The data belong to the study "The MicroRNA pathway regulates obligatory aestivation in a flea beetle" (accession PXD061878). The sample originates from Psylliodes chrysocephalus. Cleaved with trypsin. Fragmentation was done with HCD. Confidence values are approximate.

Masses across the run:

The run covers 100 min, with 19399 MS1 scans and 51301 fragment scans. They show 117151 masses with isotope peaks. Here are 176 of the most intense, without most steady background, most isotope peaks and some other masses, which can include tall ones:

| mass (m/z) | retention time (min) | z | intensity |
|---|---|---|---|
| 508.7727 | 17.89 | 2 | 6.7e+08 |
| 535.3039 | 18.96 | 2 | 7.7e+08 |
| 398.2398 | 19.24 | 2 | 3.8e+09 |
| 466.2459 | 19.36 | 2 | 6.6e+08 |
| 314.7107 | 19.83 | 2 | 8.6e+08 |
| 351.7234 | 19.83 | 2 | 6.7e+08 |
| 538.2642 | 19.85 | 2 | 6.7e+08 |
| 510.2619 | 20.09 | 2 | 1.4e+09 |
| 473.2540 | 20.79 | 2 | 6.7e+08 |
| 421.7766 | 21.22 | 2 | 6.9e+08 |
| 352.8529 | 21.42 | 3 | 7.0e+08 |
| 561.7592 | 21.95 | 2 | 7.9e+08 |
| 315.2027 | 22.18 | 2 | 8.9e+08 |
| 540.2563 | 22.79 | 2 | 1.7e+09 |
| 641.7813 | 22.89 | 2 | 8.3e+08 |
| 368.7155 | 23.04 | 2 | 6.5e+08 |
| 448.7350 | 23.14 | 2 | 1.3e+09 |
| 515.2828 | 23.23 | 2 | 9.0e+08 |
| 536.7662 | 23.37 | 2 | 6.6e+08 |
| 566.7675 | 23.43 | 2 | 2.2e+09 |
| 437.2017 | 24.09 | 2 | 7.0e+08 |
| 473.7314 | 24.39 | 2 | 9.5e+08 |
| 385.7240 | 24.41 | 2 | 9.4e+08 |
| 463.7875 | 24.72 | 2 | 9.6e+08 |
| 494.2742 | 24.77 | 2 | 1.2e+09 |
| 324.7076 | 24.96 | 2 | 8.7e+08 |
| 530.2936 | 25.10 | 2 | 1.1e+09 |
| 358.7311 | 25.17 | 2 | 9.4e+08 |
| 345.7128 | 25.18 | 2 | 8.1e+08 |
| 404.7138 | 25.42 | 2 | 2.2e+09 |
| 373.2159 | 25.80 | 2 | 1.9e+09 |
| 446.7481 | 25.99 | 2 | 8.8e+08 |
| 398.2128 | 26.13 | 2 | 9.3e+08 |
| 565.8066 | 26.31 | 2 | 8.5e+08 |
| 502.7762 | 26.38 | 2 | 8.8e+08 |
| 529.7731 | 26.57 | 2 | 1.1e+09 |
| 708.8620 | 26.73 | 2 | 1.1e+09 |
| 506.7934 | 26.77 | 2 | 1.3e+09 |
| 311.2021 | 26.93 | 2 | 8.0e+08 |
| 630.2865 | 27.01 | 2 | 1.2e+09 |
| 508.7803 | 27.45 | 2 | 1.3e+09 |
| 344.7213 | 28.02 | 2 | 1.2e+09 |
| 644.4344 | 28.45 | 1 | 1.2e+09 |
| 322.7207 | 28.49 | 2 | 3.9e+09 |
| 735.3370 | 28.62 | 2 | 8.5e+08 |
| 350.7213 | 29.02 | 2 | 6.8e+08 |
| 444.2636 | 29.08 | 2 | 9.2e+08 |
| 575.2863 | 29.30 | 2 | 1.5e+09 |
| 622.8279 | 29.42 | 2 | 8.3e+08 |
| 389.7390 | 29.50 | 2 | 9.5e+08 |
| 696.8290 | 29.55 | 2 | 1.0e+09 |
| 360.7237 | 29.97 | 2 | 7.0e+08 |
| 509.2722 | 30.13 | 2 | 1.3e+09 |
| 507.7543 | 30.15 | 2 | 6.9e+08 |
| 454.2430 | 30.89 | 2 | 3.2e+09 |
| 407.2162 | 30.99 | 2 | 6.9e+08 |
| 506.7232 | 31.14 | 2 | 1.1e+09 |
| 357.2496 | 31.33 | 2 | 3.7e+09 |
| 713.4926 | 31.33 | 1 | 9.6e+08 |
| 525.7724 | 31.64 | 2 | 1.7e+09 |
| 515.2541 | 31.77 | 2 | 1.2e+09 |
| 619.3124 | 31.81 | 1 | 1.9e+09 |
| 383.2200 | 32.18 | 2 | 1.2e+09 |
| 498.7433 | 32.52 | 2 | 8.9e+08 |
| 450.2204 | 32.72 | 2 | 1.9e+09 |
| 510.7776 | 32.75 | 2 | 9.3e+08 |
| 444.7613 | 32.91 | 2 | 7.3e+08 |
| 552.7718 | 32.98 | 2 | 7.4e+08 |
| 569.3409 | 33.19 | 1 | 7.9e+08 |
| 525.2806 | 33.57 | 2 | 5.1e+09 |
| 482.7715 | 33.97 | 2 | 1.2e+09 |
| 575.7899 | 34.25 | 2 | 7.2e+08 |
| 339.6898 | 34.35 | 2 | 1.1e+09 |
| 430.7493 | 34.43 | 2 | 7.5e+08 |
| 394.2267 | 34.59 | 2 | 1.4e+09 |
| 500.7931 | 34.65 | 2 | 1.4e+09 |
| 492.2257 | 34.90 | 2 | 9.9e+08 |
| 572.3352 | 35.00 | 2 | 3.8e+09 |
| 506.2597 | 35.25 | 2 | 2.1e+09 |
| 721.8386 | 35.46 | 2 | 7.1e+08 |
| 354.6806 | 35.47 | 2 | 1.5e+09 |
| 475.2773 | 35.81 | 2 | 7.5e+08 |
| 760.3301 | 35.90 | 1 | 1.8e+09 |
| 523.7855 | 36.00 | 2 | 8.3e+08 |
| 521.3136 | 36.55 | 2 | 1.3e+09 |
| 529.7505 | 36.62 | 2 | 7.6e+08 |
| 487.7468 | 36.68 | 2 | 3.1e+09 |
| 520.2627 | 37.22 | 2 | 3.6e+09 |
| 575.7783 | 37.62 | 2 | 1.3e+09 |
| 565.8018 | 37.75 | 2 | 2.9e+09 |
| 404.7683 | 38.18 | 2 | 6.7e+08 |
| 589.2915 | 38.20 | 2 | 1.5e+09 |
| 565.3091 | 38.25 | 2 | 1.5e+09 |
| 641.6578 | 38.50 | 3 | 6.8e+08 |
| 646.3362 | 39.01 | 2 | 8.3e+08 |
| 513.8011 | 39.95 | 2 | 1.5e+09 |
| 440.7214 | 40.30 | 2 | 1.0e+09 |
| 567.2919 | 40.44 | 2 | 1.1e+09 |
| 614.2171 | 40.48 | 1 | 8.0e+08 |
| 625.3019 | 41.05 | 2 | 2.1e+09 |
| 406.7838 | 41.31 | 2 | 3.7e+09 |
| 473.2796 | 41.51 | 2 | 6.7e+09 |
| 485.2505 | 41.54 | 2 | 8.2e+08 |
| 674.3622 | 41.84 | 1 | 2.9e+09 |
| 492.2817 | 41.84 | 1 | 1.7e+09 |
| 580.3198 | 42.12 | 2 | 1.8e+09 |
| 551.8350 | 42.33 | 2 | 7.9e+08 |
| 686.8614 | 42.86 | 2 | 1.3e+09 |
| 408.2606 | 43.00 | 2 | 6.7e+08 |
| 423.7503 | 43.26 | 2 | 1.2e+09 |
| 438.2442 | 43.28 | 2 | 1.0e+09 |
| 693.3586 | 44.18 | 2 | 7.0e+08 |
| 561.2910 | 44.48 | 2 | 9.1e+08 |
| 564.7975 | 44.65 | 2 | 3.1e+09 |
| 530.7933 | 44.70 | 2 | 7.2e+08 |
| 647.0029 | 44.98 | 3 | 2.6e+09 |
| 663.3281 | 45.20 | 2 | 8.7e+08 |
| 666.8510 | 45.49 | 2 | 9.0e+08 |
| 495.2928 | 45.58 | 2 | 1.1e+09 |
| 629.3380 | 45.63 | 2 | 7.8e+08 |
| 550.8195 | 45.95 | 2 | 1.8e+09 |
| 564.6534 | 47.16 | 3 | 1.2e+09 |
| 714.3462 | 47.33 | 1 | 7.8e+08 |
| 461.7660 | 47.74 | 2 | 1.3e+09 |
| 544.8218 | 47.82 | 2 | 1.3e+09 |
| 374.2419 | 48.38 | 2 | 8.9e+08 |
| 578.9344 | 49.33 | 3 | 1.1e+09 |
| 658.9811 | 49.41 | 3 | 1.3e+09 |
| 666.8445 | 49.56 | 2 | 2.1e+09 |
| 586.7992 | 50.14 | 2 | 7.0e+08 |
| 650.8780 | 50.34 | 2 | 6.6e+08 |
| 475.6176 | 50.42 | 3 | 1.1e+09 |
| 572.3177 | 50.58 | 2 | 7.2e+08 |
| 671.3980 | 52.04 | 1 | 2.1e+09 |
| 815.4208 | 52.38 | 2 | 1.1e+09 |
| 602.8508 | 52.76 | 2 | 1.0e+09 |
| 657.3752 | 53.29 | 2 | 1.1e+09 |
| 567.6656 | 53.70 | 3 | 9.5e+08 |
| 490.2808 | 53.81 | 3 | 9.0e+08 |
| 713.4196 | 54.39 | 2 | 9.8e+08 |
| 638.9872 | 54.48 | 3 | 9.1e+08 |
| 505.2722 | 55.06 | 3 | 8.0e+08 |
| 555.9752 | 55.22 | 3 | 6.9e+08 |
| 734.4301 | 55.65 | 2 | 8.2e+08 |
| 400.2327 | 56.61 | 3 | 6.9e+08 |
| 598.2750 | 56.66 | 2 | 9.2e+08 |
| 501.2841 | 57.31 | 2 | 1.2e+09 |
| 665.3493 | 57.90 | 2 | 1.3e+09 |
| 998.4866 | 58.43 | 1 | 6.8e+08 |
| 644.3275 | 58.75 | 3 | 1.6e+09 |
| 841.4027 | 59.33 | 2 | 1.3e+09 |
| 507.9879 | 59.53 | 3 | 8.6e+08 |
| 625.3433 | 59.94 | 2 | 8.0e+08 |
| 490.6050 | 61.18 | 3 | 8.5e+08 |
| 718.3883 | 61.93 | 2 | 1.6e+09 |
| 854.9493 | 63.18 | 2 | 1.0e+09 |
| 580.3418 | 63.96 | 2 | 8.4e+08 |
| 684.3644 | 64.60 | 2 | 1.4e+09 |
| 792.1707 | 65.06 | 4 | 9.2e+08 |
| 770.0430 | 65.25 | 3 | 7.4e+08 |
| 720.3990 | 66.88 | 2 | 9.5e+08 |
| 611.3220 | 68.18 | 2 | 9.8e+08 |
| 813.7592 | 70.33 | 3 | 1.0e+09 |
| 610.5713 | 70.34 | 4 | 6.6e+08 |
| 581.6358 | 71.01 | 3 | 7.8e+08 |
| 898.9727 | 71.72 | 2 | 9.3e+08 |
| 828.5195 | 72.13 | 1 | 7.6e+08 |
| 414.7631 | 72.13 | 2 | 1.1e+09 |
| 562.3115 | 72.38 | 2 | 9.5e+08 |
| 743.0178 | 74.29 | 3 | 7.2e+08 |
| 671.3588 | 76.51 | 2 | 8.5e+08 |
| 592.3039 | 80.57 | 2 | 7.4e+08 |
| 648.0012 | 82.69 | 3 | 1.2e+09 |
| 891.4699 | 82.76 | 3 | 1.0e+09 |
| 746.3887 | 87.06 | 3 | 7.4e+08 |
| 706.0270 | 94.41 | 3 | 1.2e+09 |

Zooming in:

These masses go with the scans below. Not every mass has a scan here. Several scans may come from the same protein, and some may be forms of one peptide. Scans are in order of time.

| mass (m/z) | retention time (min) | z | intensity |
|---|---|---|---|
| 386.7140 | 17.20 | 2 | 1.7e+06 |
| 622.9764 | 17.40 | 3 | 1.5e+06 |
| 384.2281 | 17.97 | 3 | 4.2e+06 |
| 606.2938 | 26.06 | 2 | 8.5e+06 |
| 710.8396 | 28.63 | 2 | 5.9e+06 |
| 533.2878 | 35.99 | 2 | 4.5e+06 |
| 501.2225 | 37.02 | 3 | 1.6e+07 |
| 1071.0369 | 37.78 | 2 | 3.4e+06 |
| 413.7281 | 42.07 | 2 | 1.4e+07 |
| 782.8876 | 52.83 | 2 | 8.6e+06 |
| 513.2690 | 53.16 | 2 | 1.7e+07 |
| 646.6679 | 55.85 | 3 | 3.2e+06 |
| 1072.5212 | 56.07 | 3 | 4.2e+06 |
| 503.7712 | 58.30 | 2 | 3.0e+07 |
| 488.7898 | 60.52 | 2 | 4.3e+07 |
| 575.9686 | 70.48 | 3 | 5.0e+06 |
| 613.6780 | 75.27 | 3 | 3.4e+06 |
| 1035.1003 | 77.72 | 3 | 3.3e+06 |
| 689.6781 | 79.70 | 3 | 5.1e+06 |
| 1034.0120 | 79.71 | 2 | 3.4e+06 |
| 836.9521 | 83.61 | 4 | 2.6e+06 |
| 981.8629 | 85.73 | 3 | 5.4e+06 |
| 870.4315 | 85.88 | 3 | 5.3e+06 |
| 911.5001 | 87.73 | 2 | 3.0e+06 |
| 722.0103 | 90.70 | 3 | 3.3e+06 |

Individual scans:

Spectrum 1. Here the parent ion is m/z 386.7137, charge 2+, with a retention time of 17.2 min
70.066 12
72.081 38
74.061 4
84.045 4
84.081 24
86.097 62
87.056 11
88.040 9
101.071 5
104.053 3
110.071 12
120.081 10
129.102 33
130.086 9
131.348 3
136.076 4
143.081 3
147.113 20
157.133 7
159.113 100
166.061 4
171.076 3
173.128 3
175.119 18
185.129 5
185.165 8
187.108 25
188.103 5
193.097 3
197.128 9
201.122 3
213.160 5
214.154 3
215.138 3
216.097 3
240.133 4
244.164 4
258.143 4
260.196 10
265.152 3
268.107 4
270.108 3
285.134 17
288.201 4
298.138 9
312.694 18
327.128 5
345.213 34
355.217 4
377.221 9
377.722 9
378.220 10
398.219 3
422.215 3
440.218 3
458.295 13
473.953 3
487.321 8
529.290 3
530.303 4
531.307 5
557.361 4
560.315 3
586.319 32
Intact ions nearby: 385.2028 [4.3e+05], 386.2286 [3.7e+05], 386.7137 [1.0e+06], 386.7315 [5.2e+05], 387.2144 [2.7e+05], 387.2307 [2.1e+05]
Rank 1: SVGPGDIK (prob. 30%); anything else (prob. 70%)
Protein: Lipocalin/cytosolic fatty-acid binding domain-containing protein (PSYICH_LOCUS2060, A0A9P0CI40), if the peptide is right
Annotated peaks: y1 +K at 147.113 | y2 +I at 260.196 | y5 +PGD at 529.290 | y5(2+) at 265.152 | y6 +G at 586.319 | b2 +SV at 187.108 | y1-H2O at 129.102 | y1-NH3 at 130.086 | a2 at 159.113 | int PGD at 270.108 | int GPGD at 327.128 | imm. P at 70.066 | imm. V at 72.081 | imm. K-NH3 at 84.081 | imm. L/I at 86.097 | imm. D at 88.040

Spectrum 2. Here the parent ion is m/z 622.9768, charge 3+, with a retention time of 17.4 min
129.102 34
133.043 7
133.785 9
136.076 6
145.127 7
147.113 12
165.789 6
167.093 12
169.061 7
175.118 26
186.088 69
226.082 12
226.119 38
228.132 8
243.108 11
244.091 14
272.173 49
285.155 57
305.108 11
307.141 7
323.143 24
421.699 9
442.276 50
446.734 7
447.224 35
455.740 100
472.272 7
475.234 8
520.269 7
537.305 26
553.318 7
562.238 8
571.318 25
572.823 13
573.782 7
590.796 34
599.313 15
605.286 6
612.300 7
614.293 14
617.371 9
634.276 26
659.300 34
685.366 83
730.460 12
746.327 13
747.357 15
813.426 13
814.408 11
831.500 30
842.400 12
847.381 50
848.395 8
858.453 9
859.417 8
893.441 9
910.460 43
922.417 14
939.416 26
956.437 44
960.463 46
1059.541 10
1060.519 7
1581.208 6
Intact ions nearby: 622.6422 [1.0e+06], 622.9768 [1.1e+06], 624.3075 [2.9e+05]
Rank 1: KDQVQNENPQNEGIPR isolated at M+1 (prob. 99%)
Protein: Methenyltetrahydrofolate synthase domain-containing protein (PSYICH_LOCUS15540, A0A9P0GL22)
Annotated peaks: y1 +R at 175.118 | y2 +P at 272.173 | y4 +GI at 442.276 | y5 +E at 571.318 | y6 +N at 685.366 | y7 +Q at 813.426 | y8 +P at 910.460 | y8(2+) at 455.740 | b5 at 599.313 | b7 +NE at 842.400 | b7(2+) at 421.699 | b8 +N at 956.437 | y5-H2O at 553.318 | y8-NH3 at 893.441 | y8-H2O(2+) at 446.734 | y8-NH3(2+) at 447.224 | b2-H2O at 226.119 | b8-NH3 at 939.416 | a7 at 814.408 | int QV at 228.132 | int QN at 243.108 | int DQ at 244.091

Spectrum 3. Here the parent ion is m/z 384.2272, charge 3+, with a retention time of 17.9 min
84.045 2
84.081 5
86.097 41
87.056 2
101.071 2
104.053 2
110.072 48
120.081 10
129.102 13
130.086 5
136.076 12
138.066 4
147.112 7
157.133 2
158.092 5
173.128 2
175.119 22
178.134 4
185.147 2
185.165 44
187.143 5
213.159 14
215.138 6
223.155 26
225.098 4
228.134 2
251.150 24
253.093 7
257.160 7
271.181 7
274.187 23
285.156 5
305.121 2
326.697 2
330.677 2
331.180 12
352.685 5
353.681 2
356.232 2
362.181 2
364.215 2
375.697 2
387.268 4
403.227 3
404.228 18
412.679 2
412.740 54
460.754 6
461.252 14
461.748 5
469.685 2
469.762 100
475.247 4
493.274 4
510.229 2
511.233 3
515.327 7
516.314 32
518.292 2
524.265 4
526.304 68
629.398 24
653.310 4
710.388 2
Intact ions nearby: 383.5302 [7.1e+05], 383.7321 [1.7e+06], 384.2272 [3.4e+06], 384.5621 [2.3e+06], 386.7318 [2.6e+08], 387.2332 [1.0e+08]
Rank 1: VLNPGERPIR (prob. 90%)
Protein: Methenyltetrahydrofolate synthase domain-containing protein (PSYICH_LOCUS15540, A0A9P0GL22)
Annotated peaks: y1 +R at 175.119 | y4(2+) +RPI at 271.181 | y6(2+) +GE at 364.215 | y7(2+) +P at 412.740 | y8(2+) +N at 469.762 | y9(2+) +L at 526.304 | b2 +VL at 213.159 | y1-NH3 at 158.092 | y5-H2O(2+) at 326.697 | y6-NH3 at 710.388 | y7-NH3(2+) at 404.228 | y8-H2O(2+) at 460.754 | y8-NH3(2+) at 461.252 | a2 at 185.165 | int LN at 228.134 | imm. E-H2O at 84.045 | imm. L/I at 86.097 | imm. N at 87.056

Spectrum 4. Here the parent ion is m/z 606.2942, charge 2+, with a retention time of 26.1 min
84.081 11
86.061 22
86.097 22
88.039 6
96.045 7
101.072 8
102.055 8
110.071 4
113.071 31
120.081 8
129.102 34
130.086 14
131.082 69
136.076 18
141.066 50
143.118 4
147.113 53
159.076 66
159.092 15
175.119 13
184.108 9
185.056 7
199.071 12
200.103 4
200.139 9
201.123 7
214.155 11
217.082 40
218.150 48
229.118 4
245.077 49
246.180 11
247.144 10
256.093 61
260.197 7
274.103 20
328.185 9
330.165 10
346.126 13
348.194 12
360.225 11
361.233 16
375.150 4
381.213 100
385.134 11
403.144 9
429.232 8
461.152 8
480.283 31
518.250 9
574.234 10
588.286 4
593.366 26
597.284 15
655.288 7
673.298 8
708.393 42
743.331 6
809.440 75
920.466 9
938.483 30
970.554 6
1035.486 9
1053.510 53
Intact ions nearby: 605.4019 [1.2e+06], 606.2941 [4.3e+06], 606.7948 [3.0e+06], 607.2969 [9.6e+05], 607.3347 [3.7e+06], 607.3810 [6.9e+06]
Rank 1: GTDETDLVYAK (prob. 99%)
Protein: Heterochromatin protein 1 (PSYICH_LOCUS5745, A0A9P0GBQ3)
Annotated peaks: y1 +K at 147.113 | y2 +A at 218.150 | y3 +Y at 381.213 | y4 +V at 480.283 | y5 +L at 593.366 | y6 +D at 708.393 | y7 +T at 809.440 | y8 +E at 938.483 | y9 +D at 1053.510 | b2 +GT at 159.076 | b3 +D at 274.103 | b4 +E at 403.144 | y1-H2O at 129.102 | y1-NH3 at 130.086 | y2-H2O at 200.139 | y2-NH3 at 201.123 | y8-H2O at 920.466 | y9-H2O(2+) at 518.250 | b2-H2O at 141.066 | b3-H2O at 256.093 | b4-H2O at 385.134 | a2 at 131.082 | a4 at 375.150 | precursor-H2O(2+) at 597.284 | int TD-H2O at 199.071 | int TD at 217.082 | int DL at 229.118 | int DE at 245.077 | int DLV at 328.185 | int TDL at 330.165 | int TDE at 346.126 | int TDLV at 429.232 | int DETD at 461.152 | imm. K-NH3 at 84.081 | imm. L/I at 86.097 | imm. D at 88.039 | imm. E at 102.055 | imm. Y at 136.076

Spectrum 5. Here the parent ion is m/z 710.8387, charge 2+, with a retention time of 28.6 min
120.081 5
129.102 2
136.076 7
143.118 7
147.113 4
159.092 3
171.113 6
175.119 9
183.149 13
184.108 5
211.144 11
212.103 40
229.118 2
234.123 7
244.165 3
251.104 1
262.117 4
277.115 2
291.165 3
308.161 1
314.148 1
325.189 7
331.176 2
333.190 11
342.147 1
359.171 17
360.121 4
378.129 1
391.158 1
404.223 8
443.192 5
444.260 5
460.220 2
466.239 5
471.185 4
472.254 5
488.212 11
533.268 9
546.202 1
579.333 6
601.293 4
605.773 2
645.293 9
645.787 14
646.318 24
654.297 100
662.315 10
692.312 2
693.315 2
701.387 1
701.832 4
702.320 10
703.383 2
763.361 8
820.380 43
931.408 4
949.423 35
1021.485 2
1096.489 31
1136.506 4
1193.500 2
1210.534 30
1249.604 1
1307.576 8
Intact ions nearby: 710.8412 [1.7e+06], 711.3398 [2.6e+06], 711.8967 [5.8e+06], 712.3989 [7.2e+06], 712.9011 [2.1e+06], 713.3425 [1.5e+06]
Rank 1: IPNFEGTEEASAR (prob. 99%)
Protein: Methenyltetrahydrofolate synthase domain-containing protein (PSYICH_LOCUS15540, A0A9P0GL22)
Annotated peaks: y1 +R at 175.119 | y3 +SA at 333.190 | y4 +A at 404.223 | y5 +E at 533.268 | y6 +E at 662.315 | y7 +T at 763.361 | y8 +G at 820.380 | y9 +E at 949.423 | y10 +F at 1096.489 | y11 +N at 1210.534 | y11(2+) at 605.773 | y12 +P at 1307.576 | y12(2+) at 654.297 | b2 +IP at 211.144 | b3 +N at 325.189 | b4 +F at 472.254 | b5 +E at 601.293 | y6-NH3 at 645.293 | y9-H2O at 931.408 | y11-NH3 at 1193.500 | y12-NH3(2+) at 645.787 | b3-NH3 at 308.161 | a2 at 183.149 | a4 at 444.260 | precursor-H2O(2+) at 701.832 | precursor-NH3(2+) at 702.320 | int PN-CO at 184.108 | int PN at 212.103 | int NF-CO at 234.123 | int NF at 262.117 | int PNF at 359.171 | int NFE at 391.158 | int PNFE at 488.212 | imm. F at 120.081

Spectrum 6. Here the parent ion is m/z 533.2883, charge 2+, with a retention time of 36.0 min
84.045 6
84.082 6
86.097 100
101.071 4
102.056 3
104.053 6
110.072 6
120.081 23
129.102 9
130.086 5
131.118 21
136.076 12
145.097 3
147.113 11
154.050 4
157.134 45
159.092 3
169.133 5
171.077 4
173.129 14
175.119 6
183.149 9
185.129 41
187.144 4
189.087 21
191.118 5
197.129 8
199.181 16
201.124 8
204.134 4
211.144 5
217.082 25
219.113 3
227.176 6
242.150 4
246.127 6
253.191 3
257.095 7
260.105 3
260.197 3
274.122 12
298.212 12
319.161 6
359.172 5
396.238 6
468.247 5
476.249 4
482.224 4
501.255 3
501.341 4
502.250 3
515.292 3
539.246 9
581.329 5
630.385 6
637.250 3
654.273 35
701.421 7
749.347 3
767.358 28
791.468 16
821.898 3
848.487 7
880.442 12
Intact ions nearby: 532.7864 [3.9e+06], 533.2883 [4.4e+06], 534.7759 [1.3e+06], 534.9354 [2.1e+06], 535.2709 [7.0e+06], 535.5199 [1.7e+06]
Rank 1: SEFAEIQIK isolated at M+1 (prob. 90%)
Protein: Fibronectin type-III domain-containing protein (PSYICH_LOCUS11247, A0A9P0D645)
Annotated peaks: y1 +K at 147.113 | y2 +I at 260.197 | y4 +IQ at 501.341 | y5 +E at 630.385 | y6 +A at 701.421 | y7 +F at 848.487 | b2 +SE at 217.082 | y1-H2O at 129.102 | y1-NH3 at 130.086 | a2 at 189.087 | imm. E-H2O at 84.045 | imm. K-NH3 at 84.082 | imm. L/I at 86.097 | imm. Q at 101.071 | imm. E at 102.056 | imm. F at 120.081

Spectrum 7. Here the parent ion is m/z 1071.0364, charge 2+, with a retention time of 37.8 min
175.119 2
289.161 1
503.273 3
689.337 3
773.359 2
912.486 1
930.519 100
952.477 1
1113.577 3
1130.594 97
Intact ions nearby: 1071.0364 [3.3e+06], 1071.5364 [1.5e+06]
Rank 1: unassigned

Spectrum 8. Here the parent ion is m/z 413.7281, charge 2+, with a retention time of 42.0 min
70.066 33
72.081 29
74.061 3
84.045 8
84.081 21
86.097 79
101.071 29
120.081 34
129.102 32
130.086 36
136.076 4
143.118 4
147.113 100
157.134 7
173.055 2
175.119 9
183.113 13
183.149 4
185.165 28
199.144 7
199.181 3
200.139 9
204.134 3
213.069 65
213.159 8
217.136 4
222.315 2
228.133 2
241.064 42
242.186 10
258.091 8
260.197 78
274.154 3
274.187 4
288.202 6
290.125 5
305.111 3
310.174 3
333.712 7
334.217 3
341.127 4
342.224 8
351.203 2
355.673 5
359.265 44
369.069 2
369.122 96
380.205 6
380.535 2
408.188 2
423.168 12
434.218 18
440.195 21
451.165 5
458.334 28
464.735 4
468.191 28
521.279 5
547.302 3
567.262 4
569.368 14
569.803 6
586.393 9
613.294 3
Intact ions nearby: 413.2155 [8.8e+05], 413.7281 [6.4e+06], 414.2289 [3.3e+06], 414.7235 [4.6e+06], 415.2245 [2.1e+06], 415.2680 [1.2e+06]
Rank 1: C(pyrocam)PQVVIK (prob. 90%)
Protein: Heterochromatin protein 1 (PSYICH_LOCUS5745, A0A9P0GBQ3)
Annotated peaks: y1 +K at 147.113 | y2 +I at 260.197 | y3 +V at 359.265 | y4 +V at 458.334 | y5 +Q at 586.393 | y6(2+) +P at 342.224 | b2 +C(pyrocam)P at 241.064 | b3 +Q at 369.122 | b4 +V at 468.191 | b5 +V at 567.262 | y1-H2O at 129.102 | y1-NH3 at 130.086 | y2-H2O at 242.186 | y5-NH3 at 569.368 | y6-NH3(2+) at 333.712 | b4-NH3 at 451.165 | a2 at 213.069 | a3 at 341.127 | a4 at 440.195 | int VI-CO at 185.165 | int VV at 199.144 | int QV-CO at 200.139 | int VI at 213.159 | int QV at 228.133 | imm. P at 70.066 | imm. V at 72.081 | imm. Q-NH3 at 84.045 | imm. K-NH3 at 84.081 | imm. L/I at 86.097 | imm. Q at 101.071

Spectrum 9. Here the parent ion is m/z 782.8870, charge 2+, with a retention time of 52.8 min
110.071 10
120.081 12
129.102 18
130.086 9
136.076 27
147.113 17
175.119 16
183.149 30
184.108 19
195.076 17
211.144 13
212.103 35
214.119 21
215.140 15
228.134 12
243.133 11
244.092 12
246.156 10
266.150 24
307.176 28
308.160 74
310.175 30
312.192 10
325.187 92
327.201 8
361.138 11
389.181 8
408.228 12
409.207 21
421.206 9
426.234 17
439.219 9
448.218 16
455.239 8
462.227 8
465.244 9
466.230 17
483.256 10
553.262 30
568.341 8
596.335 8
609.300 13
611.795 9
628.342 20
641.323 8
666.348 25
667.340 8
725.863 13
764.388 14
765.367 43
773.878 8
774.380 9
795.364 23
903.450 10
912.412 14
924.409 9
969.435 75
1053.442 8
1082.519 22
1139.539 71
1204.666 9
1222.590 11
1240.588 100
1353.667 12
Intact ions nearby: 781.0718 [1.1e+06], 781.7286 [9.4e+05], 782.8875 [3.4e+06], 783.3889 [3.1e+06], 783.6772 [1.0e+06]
Rank 1: NPITGLGMDINEYK (prob. 99%)
Protein: Uncharacterized protein (PSYICH_LOCUS3910, A0A9P0CI90)
Annotated peaks: y1 +K at 147.113 | y2 +Y at 310.175 | y3 +E at 439.219 | y4 +N at 553.262 | y5 +I at 666.348 | y7 +MD at 912.412 | y8 +G at 969.435 | y9 +L at 1082.519 | y10 +G at 1139.539 | y11 +T at 1240.588 | y12 +I at 1353.667 | y13(2+) +P at 725.863 | b2 +NP at 212.103 | b3 +I at 325.187 | b4 +T at 426.234 | b5 +G at 483.256 | b6 +L at 596.335 | y1-H2O at 129.102 | y1-NH3 at 130.086 | y3-H2O at 421.206 | y11-H2O(2+) at 611.795 | b2-NH3 at 195.076 | b3-H2O at 307.176 | b3-NH3 at 308.160 | b4-H2O at 408.228 | b4-NH3 at 409.207 | b5-H2O at 465.244 | b5-NH3 at 466.230 | a2 at 184.108 | precursor-H2O(2+) at 773.878 | precursor-NH3(2+) at 774.380 | int PI-CO at 183.149 | int PI at 211.144 | int IT at 215.140 | int IN at 228.134 | int NE at 244.092 | int PIT at 312.192 | imm. Y at 136.076

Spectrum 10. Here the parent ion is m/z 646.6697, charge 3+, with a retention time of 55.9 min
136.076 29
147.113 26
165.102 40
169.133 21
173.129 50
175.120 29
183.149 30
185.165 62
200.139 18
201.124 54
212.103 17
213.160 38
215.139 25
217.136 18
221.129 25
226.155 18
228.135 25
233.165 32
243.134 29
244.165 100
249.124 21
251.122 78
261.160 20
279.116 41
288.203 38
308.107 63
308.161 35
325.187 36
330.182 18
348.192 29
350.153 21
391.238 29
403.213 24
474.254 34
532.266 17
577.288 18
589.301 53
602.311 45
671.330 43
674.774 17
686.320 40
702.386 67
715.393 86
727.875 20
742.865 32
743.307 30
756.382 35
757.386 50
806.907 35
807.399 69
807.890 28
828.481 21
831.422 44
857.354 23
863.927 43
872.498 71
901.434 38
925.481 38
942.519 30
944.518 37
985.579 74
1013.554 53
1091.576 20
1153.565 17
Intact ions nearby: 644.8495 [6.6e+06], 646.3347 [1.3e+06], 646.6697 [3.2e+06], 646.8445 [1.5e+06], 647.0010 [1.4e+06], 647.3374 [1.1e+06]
Rank 1: NPITGLGMDINEYKFPK isolated at M+1 (prob. 99%)
Protein: Uncharacterized protein (PSYICH_LOCUS3910, A0A9P0CI90)
Annotated peaks: y1 +K at 147.113 | y2 +P at 244.165 | y3 +F at 391.238 | y7 at 925.481 | y11(2+) at 671.330 | y12(2+) +L at 727.875 | y13(2+) +G at 756.382 | y14(2+) +T at 806.907 | b2 +NP at 212.103 | b3 +I at 325.187 | y2-H2O at 226.155 | b3-NH3 at 308.161 | imm. Y at 136.076

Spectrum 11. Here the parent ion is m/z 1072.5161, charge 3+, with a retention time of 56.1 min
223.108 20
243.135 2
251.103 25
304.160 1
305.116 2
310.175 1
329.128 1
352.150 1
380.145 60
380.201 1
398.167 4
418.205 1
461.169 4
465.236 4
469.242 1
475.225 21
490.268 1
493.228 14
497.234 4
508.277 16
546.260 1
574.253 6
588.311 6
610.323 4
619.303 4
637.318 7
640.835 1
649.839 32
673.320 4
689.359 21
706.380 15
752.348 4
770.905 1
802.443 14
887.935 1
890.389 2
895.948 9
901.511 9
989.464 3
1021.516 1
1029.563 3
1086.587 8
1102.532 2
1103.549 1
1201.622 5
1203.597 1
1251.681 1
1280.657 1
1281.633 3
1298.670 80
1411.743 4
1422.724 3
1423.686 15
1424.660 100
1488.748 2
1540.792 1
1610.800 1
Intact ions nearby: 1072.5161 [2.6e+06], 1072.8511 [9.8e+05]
Rank 1: unassigned

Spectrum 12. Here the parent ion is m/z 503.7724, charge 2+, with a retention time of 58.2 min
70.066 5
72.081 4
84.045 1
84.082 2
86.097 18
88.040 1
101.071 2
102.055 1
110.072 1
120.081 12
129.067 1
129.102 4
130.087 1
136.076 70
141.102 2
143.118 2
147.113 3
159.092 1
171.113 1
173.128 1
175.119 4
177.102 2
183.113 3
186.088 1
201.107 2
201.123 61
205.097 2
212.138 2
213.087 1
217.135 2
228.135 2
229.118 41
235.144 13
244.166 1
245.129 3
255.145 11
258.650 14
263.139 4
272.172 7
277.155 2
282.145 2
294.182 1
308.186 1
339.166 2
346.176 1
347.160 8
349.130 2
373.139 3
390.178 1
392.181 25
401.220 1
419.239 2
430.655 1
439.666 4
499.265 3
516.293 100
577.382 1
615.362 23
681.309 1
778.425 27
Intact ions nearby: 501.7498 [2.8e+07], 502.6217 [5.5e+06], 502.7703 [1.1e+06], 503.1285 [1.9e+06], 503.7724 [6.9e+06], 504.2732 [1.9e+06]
Rank 1: DLYVPFPR (prob. 99%)
Protein: Methenyltetrahydrofolate synthase domain-containing protein (PSYICH_LOCUS15540, A0A9P0GL22)
Annotated peaks: y1 +R at 175.119 | y2 +P at 272.172 | y3 +F at 419.239 | y4 +P at 516.293 | y4(2+) at 258.650 | y5 +V at 615.362 | y5(2+) at 308.186 | y6 +Y at 778.425 | b2 +DL at 229.118 | b3 +Y at 392.181 | y2-NH3 at 255.145 | y4-NH3 at 499.265 | a1 at 88.040 | a2 at 201.123 | int PF-CO at 217.135 | int YV-CO at 235.144 | int PF at 245.129 | int YV at 263.139 | int LY at 277.155 | imm. P at 70.066 | imm. V at 72.081 | imm. L/I at 86.097 | imm. F at 120.081 | imm. Y at 136.076

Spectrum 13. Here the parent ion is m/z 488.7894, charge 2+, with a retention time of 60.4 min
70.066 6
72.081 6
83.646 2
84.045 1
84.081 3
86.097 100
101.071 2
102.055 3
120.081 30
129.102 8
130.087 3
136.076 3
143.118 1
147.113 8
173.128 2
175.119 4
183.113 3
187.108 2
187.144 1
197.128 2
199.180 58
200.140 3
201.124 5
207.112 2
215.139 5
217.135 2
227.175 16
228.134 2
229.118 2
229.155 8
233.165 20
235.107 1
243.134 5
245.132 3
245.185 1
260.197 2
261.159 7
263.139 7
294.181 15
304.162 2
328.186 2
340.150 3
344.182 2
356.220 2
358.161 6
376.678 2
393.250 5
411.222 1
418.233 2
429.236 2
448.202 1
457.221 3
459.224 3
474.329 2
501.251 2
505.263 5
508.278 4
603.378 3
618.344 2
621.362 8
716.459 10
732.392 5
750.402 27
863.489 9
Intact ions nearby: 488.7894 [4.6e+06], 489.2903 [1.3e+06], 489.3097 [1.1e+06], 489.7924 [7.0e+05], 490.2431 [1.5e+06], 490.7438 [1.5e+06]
Rank 1: LLELDVFK (prob. 99%)
Protein: Methenyltetrahydrofolate synthase domain-containing protein (PSYICH_LOCUS15540, A0A9P0GL22)
Annotated peaks: y1 +K at 147.113 | y2 +F at 294.181 | y3 +V at 393.250 | y4 +D at 508.278 | y5 +L at 621.362 | y6 +E at 750.402 | y7 +L at 863.489 | b2 +LL at 227.175 | b3 +E at 356.220 | y1-H2O at 129.102 | y1-NH3 at 130.087 | y6-H2O at 732.392 | a2 at 199.180 | int LD-CO at 201.124 | int LE-CO at 215.139 | int LD at 229.118 | int LE at 243.134 | int LDV at 328.186 | int ELD-H2O at 340.150 | int ELD at 358.161 | imm. V at 72.081 | imm. E-H2O at 84.045 | imm. K-NH3 at 84.081 | imm. L/I at 86.097 | imm. E at 102.055 | imm. F at 120.081

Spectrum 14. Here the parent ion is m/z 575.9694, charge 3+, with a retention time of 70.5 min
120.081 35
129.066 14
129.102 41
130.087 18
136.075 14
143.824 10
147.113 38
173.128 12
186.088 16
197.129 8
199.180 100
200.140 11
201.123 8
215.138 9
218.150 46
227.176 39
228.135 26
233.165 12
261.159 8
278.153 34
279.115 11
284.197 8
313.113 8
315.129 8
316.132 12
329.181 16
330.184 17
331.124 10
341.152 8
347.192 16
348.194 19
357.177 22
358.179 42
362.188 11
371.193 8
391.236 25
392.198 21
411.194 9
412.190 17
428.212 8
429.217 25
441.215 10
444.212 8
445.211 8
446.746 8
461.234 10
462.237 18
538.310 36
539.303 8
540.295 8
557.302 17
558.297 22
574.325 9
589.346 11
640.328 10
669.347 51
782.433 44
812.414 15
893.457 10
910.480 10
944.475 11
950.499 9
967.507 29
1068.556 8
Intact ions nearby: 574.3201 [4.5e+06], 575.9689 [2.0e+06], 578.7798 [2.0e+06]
Rank 1: IIGASDTTGQLMFLMK (prob. 99%)
Protein: Heterochromatin protein 1 (PSYICH_LOCUS5745, A0A9P0GBQ3)
Annotated peaks: y1 +K at 147.113 | y2 +M at 278.153 | y3 +L at 391.236 | y4 +F at 538.310 | y5 +M at 669.347 | y6 +L at 782.433 | y7 +Q at 910.480 | y8 +G at 967.507 | y9 +T at 1068.556 | b2 +II at 227.176 | b3 +G at 284.197 | b6 +ASD at 557.302 | b10 at 944.475 | y1-H2O at 129.102 | y1-NH3 at 130.087 | y7-NH3 at 893.457 | y8-NH3 at 950.499 | b7-H2O at 640.328 | a2 at 199.180 | int GA at 129.066 | int GQ at 186.088 | int FL-CO at 233.165 | int FL at 261.159 | int MF at 279.115 | int IGAS at 329.181 | int GASD at 331.124 | int LMF at 392.198 | imm. F at 120.081

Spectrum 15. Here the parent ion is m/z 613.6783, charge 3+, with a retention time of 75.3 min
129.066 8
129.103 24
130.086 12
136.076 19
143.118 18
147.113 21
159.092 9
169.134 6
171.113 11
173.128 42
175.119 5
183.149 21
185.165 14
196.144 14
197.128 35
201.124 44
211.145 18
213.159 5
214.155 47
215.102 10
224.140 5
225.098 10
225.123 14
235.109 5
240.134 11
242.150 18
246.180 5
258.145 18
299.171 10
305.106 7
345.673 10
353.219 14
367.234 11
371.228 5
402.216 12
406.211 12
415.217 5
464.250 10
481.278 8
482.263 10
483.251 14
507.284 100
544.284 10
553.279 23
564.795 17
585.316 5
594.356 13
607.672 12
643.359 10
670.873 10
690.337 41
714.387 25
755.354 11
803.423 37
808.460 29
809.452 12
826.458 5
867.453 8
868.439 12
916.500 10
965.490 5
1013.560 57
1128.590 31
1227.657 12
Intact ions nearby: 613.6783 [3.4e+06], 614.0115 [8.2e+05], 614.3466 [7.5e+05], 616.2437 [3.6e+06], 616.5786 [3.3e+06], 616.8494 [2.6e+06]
Rank 1: QLGLSLVDPLLHFC(cam)VK (prob. 99%)
Protein: Moesin/ezrin/radixin homolog 1 (PSYICH_LOCUS1352, A0A9P0CCC7)
Annotated peaks: y1 +K at 147.113 | y2 +V at 246.180 | y3 +C(cam) at 406.211 | y4 +F at 553.279 | y5 +H at 690.337 | y5(2+) at 345.673 | y6 +L at 803.423 | y6(2+) at 402.216 | y7 +L at 916.500 | y8 +P at 1013.560 | y8(2+) at 507.284 | y9 +D at 1128.590 | y9(2+) at 564.795 | y10 +V at 1227.657 | y11(2+) +L at 670.873 | y12(2+) +S at 714.387 | b2 +QL at 242.150 | b3 +G at 299.171 | b8 at 826.458 | y1-H2O at 129.103 | y1-NH3 at 130.086 | b2-H2O at 224.140 | b2-NH3 at 225.123 | b5-H2O at 481.278 | b5-NH3 at 482.263 | b6-H2O at 594.356 | b8-H2O at 808.460 | a2 at 214.155 | precursor-H2O(3+) at 607.672 | int LG-CO at 143.118 | int LG at 171.113 | int LS-CO at 173.128 | int PL-CO at 183.149 | int LV-CO at 185.165 | int LS at 201.124 | int PL at 211.145 | int LV at 213.159 | int VD at 215.102 | int GLS-H2O at 240.134 | int GLS at 258.145 | int LGLS at 371.228 | int SLVD at 415.217

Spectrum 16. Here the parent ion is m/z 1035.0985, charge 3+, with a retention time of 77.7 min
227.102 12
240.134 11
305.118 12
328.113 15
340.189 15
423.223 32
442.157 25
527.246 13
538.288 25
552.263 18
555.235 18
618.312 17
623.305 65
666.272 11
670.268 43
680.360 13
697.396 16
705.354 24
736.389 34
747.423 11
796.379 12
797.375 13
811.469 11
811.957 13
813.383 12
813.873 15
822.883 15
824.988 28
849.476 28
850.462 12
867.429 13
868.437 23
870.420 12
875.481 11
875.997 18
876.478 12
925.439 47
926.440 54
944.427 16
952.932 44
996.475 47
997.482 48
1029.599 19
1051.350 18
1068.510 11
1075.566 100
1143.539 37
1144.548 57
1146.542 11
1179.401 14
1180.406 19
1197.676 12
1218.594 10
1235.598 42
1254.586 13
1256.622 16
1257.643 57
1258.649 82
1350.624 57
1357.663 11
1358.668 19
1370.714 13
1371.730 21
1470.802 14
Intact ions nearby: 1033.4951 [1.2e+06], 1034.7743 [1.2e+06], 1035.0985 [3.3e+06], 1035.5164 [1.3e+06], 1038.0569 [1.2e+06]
Rank 1: GYSEDDN(deam)TWEPDDNLDC(cam)PELIAEFEK isolated at M+1 (prob. 75%); GYSEDDNTWEPDDNLDC(cam)PELIAEFEK isolated at M+2 (prob. 15%)
A deamidated peptide is hard to tell from a heavier isotope of the unmodified one.
Protein: Heterochromatin protein 1 (PSYICH_LOCUS5745, A0A9P0GBQ3)
Annotated peaks under the best match: y3 +FEK at 423.223 | y4 +E at 552.263 | y5 +A at 623.305 | y6 +I at 736.389 | y7 +L at 849.476 | y9 +PE at 1075.566 | y9(2+) at 538.288 | y10 +C(cam) at 1235.598 | y11 +D at 1350.624 | y16(2+) at 952.932 | y16-NH3(2+) at 944.427 | b10-H2O at 1180.406 | int PDD at 328.113 | int PEL at 340.189 | int PDDN at 442.157 | int PDDNLD at 670.268

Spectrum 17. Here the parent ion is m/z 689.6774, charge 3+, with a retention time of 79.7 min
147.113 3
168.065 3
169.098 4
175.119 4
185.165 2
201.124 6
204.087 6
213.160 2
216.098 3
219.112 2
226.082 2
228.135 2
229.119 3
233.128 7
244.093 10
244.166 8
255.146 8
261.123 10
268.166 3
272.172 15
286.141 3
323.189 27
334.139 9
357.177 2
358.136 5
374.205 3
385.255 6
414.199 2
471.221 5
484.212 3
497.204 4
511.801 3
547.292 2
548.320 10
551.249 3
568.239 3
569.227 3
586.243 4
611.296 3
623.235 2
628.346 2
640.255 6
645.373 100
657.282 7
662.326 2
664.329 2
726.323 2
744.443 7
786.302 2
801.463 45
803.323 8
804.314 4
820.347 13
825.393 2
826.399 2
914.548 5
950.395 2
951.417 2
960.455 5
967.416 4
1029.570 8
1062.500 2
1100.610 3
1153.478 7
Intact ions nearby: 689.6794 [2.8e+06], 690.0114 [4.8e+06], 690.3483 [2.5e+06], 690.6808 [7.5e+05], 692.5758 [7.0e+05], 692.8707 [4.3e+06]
Rank 1: NENLDAYFADIGVPYIPR (prob. 99%)
Protein: Lipocalin/cytosolic fatty-acid binding domain-containing protein (PSYICH_LOCUS2060, A0A9P0CI40)
Annotated peaks: y1 +R at 175.119 | y2 +P at 272.172 | y3 +I at 385.255 | y4 +Y at 548.320 | y5 +P at 645.373 | y5(2+) at 323.189 | y6 +V at 744.443 | y7 +G at 801.463 | y8 +I at 914.548 | y9 +D at 1029.570 | y10 +A at 1100.610 | b2 +NE at 244.093 | b3 +N at 358.136 | b4 +L at 471.221 | b5 +D at 586.243 | b6 +A at 657.282 | b7 +Y at 820.347 | b8 +F at 967.416 | b10 +AD at 1153.478 | y2-NH3 at 255.146 | y5-NH3 at 628.346 | b2-H2O at 226.082 | b5-H2O at 568.239 | b6-NH3 at 640.255 | b7-NH3 at 803.323 | b8-NH3 at 950.395 | a2 at 216.098 | int LD-CO at 201.124 | int FA at 219.112 | int NL at 228.135 | int LD at 229.119 | int PY-CO at 233.128 | int PY at 261.123 | int DIG at 286.141 | int FAD at 334.139 | int ENL at 357.177 | int PYI at 374.205 | int NLDA at 414.199 | int DAYF at 497.204

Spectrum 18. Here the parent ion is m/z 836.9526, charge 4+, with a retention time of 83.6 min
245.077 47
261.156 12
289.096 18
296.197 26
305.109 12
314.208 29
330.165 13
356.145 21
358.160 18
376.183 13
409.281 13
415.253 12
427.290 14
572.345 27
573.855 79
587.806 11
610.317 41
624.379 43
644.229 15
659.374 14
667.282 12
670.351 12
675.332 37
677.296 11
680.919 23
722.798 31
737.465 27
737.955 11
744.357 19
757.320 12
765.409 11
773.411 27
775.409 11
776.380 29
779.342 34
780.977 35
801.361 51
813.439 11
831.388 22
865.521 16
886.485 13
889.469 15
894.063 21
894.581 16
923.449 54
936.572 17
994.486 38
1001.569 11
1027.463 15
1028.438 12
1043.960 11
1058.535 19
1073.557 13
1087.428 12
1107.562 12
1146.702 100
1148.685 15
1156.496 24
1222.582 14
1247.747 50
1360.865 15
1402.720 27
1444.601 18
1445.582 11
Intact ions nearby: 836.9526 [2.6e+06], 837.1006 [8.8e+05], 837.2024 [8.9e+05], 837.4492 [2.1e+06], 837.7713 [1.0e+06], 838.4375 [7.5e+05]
Rank 1: DEIGKEEPEEC(cam)QILLSLITPLAQAHGLLVK isolated at M+1 (prob. 90%)
Protein: Moesin/ezrin/radixin homolog 1 (PSYICH_LOCUS1352, A0A9P0CCC7)
Annotated peaks: y7 at 737.465 | y8 +Q at 865.521 | y9 +A at 936.572 | y11 +PL at 1146.702 | y11(2+) at 573.855 | y12 +T at 1247.747 | y12(2+) at 624.379 | y13(2+) +I at 680.919 | y15(2+) +SL at 780.977 | y17(2+) +LL at 894.063 | b2 +DE at 245.077 | b3 +I at 358.160 | b7 at 801.361 | b9 +PE at 1027.463 | b10 +E at 1156.496 | b12 +C(cam)Q at 1444.601 | b12(2+) at 722.798 | b13(2+) +I at 779.342 | a3 at 330.165 | int C(cam)Q at 289.096 | int LLS-H2O at 296.197 | int LLS at 314.208 | int EEP at 356.145 | int SLIT at 415.253 | int ILLS at 427.290 | int PEEC(cam)QI at 757.320

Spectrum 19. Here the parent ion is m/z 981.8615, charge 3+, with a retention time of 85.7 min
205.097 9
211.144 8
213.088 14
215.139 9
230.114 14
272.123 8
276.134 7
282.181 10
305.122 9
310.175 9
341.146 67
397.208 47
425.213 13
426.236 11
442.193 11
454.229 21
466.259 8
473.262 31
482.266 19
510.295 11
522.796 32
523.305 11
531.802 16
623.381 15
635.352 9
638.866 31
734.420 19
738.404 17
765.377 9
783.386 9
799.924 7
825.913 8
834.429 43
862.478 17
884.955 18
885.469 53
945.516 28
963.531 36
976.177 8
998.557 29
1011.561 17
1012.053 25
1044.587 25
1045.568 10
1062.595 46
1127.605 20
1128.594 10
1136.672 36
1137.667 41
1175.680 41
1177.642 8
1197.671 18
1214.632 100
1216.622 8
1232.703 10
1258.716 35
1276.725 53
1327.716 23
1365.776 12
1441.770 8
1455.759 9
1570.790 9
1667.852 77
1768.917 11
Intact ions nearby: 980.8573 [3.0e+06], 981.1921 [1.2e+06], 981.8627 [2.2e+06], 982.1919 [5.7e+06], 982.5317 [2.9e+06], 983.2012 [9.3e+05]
Rank 1: LSSHPIVQTVLTPDQISEIFDLISYK (prob. 99%)
Protein: Aminopeptidase (PSYICH_LOCUS8966, A0A9P0D0I1)
Annotated peaks: y2 +YK at 310.175 | y3 +S at 397.208 | y4 +I at 510.295 | y5 +L at 623.381 | y6 +D at 738.404 | y7 +F at 885.469 | y8 +I at 998.557 | y9 +E at 1127.605 | y10 +S at 1214.632 | y11 +I at 1327.716 | y13 +DQ at 1570.790 | y14 +P at 1667.852 | y14(2+) at 834.429 | y15 +T at 1768.917 | y15(2+) at 884.955 | b4 at 425.213 | b6 +PI at 635.352 | b7 +V at 734.420 | b8 +Q at 862.478 | b9 +T at 963.531 | b9(2+) at 482.266 | b10 +V at 1062.595 | b10(2+) at 531.802 | b11 +L at 1175.680 | b12 +T at 1276.725 | b12(2+) at 638.866 | y14-NH3(2+) at 825.913 | b9-H2O at 945.516 | b9-H2O(2+) at 473.262 | b10-H2O at 1044.587 | b10-NH3 at 1045.568 | b10-H2O(2+) at 522.796 | b12-H2O at 1258.716 | b15-H2O(2+) at 799.924 | int PI at 211.144 | int PD at 213.088 | int LT at 215.139 | int QT at 230.114 | int PDQ at 341.146 | int TPDQ at 442.193 | int PDQI at 454.229

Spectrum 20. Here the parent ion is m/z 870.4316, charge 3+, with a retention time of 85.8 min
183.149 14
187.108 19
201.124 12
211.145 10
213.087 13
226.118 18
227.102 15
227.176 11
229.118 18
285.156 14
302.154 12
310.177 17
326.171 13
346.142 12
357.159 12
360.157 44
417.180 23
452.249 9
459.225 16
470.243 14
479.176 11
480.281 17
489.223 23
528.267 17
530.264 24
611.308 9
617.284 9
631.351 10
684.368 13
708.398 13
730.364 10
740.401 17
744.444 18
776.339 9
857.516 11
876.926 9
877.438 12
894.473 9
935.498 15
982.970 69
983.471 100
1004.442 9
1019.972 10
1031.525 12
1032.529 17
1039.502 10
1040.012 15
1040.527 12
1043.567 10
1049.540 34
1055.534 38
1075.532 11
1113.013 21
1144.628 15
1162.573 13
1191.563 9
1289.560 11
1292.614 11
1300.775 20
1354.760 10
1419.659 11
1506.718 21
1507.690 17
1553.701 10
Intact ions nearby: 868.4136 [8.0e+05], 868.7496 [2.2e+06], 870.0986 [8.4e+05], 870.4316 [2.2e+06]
Rank 1: LDMVAIPDFVSGAMEHWGLVTYR isolated at M+2 (prob. 98%)
Protein: Aminopeptidase (PSYICH_LOCUS8966, A0A9P0D0I1)
Annotated peaks: y6 at 708.398 | y7 +W at 894.473 | y8 +H at 1031.525 | y12 at 1419.659 | y13 +S at 1506.718 | y15(2+) +FV at 876.926 | y17(2+) +PD at 982.970 | y18(2+) +I at 1039.502 | b2 +LD at 229.118 | b3 +M at 360.157 | b4 +V at 459.225 | b5 +A at 530.264 | b7 +IP at 740.401 | a2 at 201.124 | int MVA at 302.154 | int IPD at 326.171 | int DMV at 346.142 | int DMVA at 417.180 | y17(2+) 13C at 983.471 | y8 13C at 1032.529 | y18(2+) 13C at 1040.012

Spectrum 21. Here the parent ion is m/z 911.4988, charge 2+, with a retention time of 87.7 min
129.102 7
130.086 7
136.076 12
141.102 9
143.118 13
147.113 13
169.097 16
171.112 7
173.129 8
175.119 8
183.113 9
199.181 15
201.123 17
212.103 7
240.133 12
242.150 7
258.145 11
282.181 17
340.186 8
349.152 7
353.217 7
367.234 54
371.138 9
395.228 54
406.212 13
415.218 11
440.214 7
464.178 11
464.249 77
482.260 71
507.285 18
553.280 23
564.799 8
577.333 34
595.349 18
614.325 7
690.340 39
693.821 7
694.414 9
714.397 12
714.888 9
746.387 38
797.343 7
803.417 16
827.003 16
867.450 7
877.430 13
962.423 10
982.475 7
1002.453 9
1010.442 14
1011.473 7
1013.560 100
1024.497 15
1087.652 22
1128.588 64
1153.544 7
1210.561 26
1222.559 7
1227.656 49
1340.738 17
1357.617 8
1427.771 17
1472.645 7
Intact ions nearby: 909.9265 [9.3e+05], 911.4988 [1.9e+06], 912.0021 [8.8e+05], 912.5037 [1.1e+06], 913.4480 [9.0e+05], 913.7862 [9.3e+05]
Relative to scan 15, the neutral mass is about 17.03 Da lighter. Recurring here: that scan's y4, y5, y6, y8, y8(2+), y9, y9(2+) and y10.
Rank 1: (pyro)-QLGLSLVDPLLHFC(cam)VK (prob. 99%)
Protein: Moesin/ezrin/radixin homolog 1 (PSYICH_LOCUS1352, A0A9P0CCC7)
Annotated peaks: y1 +K at 147.113 | y3 +C(cam)V at 406.212 | y4 +F at 553.280 | y5 +H at 690.340 | y6 +L at 803.417 | y8 +PL at 1013.560 | y8(2+) at 507.285 | y9 +D at 1128.588 | y9(2+) at 564.799 | y10 +V at 1227.656 | y10(2+) at 614.325 | y11 +L at 1340.738 | y12 +S at 1427.771 | b4 at 395.228 | b5 +S at 482.260 | b6 +L at 595.349 | b7 +V at 694.414 | y1-H2O at 129.102 | y1-NH3 at 130.086 | b5-H2O at 464.249 | b6-H2O at 577.333 | a4 at 367.234 | int LG-CO at 143.118 | int LG at 171.112 | int LS-CO at 173.129 | int LS-H2O at 183.113 | int LS at 201.123 | int GLS-H2O at 240.133 | int GLS at 258.145 | int SLVD at 415.218

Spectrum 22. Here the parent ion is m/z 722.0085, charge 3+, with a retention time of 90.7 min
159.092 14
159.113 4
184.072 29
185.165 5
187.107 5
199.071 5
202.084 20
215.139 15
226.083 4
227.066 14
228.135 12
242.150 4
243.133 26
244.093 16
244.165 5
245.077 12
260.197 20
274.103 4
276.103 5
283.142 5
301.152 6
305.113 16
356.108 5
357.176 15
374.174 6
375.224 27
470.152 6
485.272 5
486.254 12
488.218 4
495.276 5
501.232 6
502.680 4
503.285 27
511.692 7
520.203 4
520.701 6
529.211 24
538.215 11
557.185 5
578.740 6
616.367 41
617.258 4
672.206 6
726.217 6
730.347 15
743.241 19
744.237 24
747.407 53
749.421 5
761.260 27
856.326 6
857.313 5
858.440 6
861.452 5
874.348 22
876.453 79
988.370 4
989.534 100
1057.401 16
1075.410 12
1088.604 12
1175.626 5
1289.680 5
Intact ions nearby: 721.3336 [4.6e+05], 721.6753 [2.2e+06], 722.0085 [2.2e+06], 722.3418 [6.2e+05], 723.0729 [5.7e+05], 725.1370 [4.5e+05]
Rank 1: EDENSDAINSVIEMIQDLK isolated at M+1 (prob. 99%)
Protein: Methenyltetrahydrofolate synthase domain-containing protein (PSYICH_LOCUS15540, A0A9P0GL22)
Annotated peaks: y2 +LK at 260.197 | y3 +D at 375.224 | y4 +Q at 503.285 | y5 +I at 616.367 | y6 +M at 747.407 | y7 +E at 876.453 | y8 +I at 989.534 | y8(2+) at 495.276 | y9 +V at 1088.604 | y10 +S at 1175.626 | y11 +N at 1289.680 | b2 +ED at 245.077 | b7 at 761.260 | b8 +I at 874.348 | b10 +NS at 1075.410 | y4-H2O at 485.272 | y4-NH3 at 486.254 | y7-H2O at 858.440 | b2-H2O at 227.066 | b3-H2O at 356.108 | b4-H2O at 470.152 | b5-H2O at 557.185 | b6-H2O at 672.206 | b7-H2O at 743.241 | b7-NH3 at 744.237 | b8-H2O at 856.326 | b8-NH3 at 857.313 | b10-H2O at 1057.401 | int SV-CO at 159.113 | int NS-H2O at 184.072 | int SV at 187.107 | int NS at 202.084 | int IE-CO at 215.139 | int EN-H2O at 226.083 | int IN at 228.135 | int IQ at 242.150 | int IE at 243.133 | int EN at 244.093 | int SDA at 274.103 | int NSV-H2O at 283.142 | int NSV at 301.152 | int IQD at 357.176 | int IEM at 374.174 | int MIQD at 488.218

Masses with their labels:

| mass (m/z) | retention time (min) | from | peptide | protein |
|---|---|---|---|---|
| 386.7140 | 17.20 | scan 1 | SVGPGDIK (only a guess) | Lipocalin/cytosolic fatty-acid binding domain-containing protein (A0A9P0CI40), if the peptide is right |
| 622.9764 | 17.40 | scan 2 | KDQVQNENPQNEGIPR isolated at M+1 | Methenyltetrahydrofolate synthase domain-containing protein (A0A9P0GL22) |
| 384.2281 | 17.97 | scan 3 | VLNPGERPIR | Methenyltetrahydrofolate synthase domain-containing protein (A0A9P0GL22) |
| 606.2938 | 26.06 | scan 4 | GTDETDLVYAK | Heterochromatin protein 1 (A0A9P0GBQ3) |
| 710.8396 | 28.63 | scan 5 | IPNFEGTEEASAR | Methenyltetrahydrofolate synthase domain-containing protein (A0A9P0GL22) |
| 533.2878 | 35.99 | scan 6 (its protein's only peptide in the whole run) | SEFAEIQIK isolated at M+1 | Fibronectin type-III domain-containing protein (A0A9P0D645) (rests on one peptide) |
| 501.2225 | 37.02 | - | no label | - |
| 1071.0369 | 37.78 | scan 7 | no label | - |
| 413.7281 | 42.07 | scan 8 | C(pyrocam)PQVVIK | Heterochromatin protein 1 (A0A9P0GBQ3) |
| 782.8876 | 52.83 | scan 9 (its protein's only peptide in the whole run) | NPITGLGMDINEYK | Uncharacterized protein (A0A9P0CI90) (rests on one peptide) |
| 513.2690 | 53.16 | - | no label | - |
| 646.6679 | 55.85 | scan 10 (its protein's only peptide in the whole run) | NPITGLGMDINEYKFPK isolated at M+1 | Uncharacterized protein (A0A9P0CI90) (rests on one peptide) |
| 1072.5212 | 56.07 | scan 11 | no label | - |
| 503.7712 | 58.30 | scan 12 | DLYVPFPR | Methenyltetrahydrofolate synthase domain-containing protein (A0A9P0GL22) |
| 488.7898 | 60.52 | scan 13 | LLELDVFK | Methenyltetrahydrofolate synthase domain-containing protein (A0A9P0GL22) |
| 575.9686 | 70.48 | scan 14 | IIGASDTTGQLMFLMK | Heterochromatin protein 1 (A0A9P0GBQ3) |
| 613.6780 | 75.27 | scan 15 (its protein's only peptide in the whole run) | QLGLSLVDPLLHFC(cam)VK | Moesin/ezrin/radixin homolog 1 (A0A9P0CCC7) (rests on one peptide) |
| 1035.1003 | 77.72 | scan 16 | GYSEDDN(deam)TWEPDDNLDC(cam)PELIAEFEK isolated at M+1 (uncertain) | Heterochromatin protein 1 (A0A9P0GBQ3) |
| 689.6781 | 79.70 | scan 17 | NENLDAYFADIGVPYIPR | Lipocalin/cytosolic fatty-acid binding domain-containing protein (A0A9P0CI40) |
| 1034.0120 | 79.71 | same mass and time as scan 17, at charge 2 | NENLDAYFADIGVPYIPR | Lipocalin/cytosolic fatty-acid binding domain-containing protein (A0A9P0CI40) |
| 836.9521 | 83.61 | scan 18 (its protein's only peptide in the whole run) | DEIGKEEPEEC(cam)QILLSLITPLAQAHGLLVK isolated at M+1 | Moesin/ezrin/radixin homolog 1 (A0A9P0CCC7) (rests on one peptide) |
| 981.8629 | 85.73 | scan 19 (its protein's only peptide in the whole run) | LSSHPIVQTVLTPDQISEIFDLISYK | Aminopeptidase (A0A9P0D0I1) (rests on one peptide) |
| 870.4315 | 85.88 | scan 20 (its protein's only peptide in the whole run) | LDMVAIPDFVSGAMEHWGLVTYR isolated at M+2 | Aminopeptidase (A0A9P0D0I1) (rests on one peptide) |
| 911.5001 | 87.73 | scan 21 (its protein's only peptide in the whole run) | (pyro)-QLGLSLVDPLLHFC(cam)VK | Moesin/ezrin/radixin homolog 1 (A0A9P0CCC7) (rests on one peptide) |
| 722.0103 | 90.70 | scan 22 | EDENSDAINSVIEMIQDLK isolated at M+1 | Methenyltetrahydrofolate synthase domain-containing protein (A0A9P0GL22) |

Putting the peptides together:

- Scans 2, 3, 5, 12, 13 and 22: 6 peptides of Methenyltetrahydrofolate synthase domain-containing protein (PSYICH_LOCUS15540, A0A9P0GL22). These scans cover residues 44-64, 90-97, 262-271, 295-310 and 398-416 of its 444 residues.
- Scans 4, 8, 14 and 16: 4 peptides of Heterochromatin protein 1 (PSYICH_LOCUS5745, A0A9P0GBQ3). These scans cover residues 40-65, 262-277, 280-290 and 296-302 of its 316 residues.
- Scans 9 and 10: 2 peptides of Uncharacterized protein (PSYICH_LOCUS3910, A0A9P0CI90). These scans cover residues 116-132 of its 133 residues.
- Scans 15, 18 and 21: 2 peptides of Moesin/ezrin/radixin homolog 1 (PSYICH_LOCUS1352, A0A9P0CCC7). These scans cover residues 44-59 and 586-615 of its 1055 residues.
- Scans 19 and 20: 2 peptides of Aminopeptidase (PSYICH_LOCUS8966, A0A9P0D0I1). These scans cover residues 309-331 and 417-442 of its 921 residues.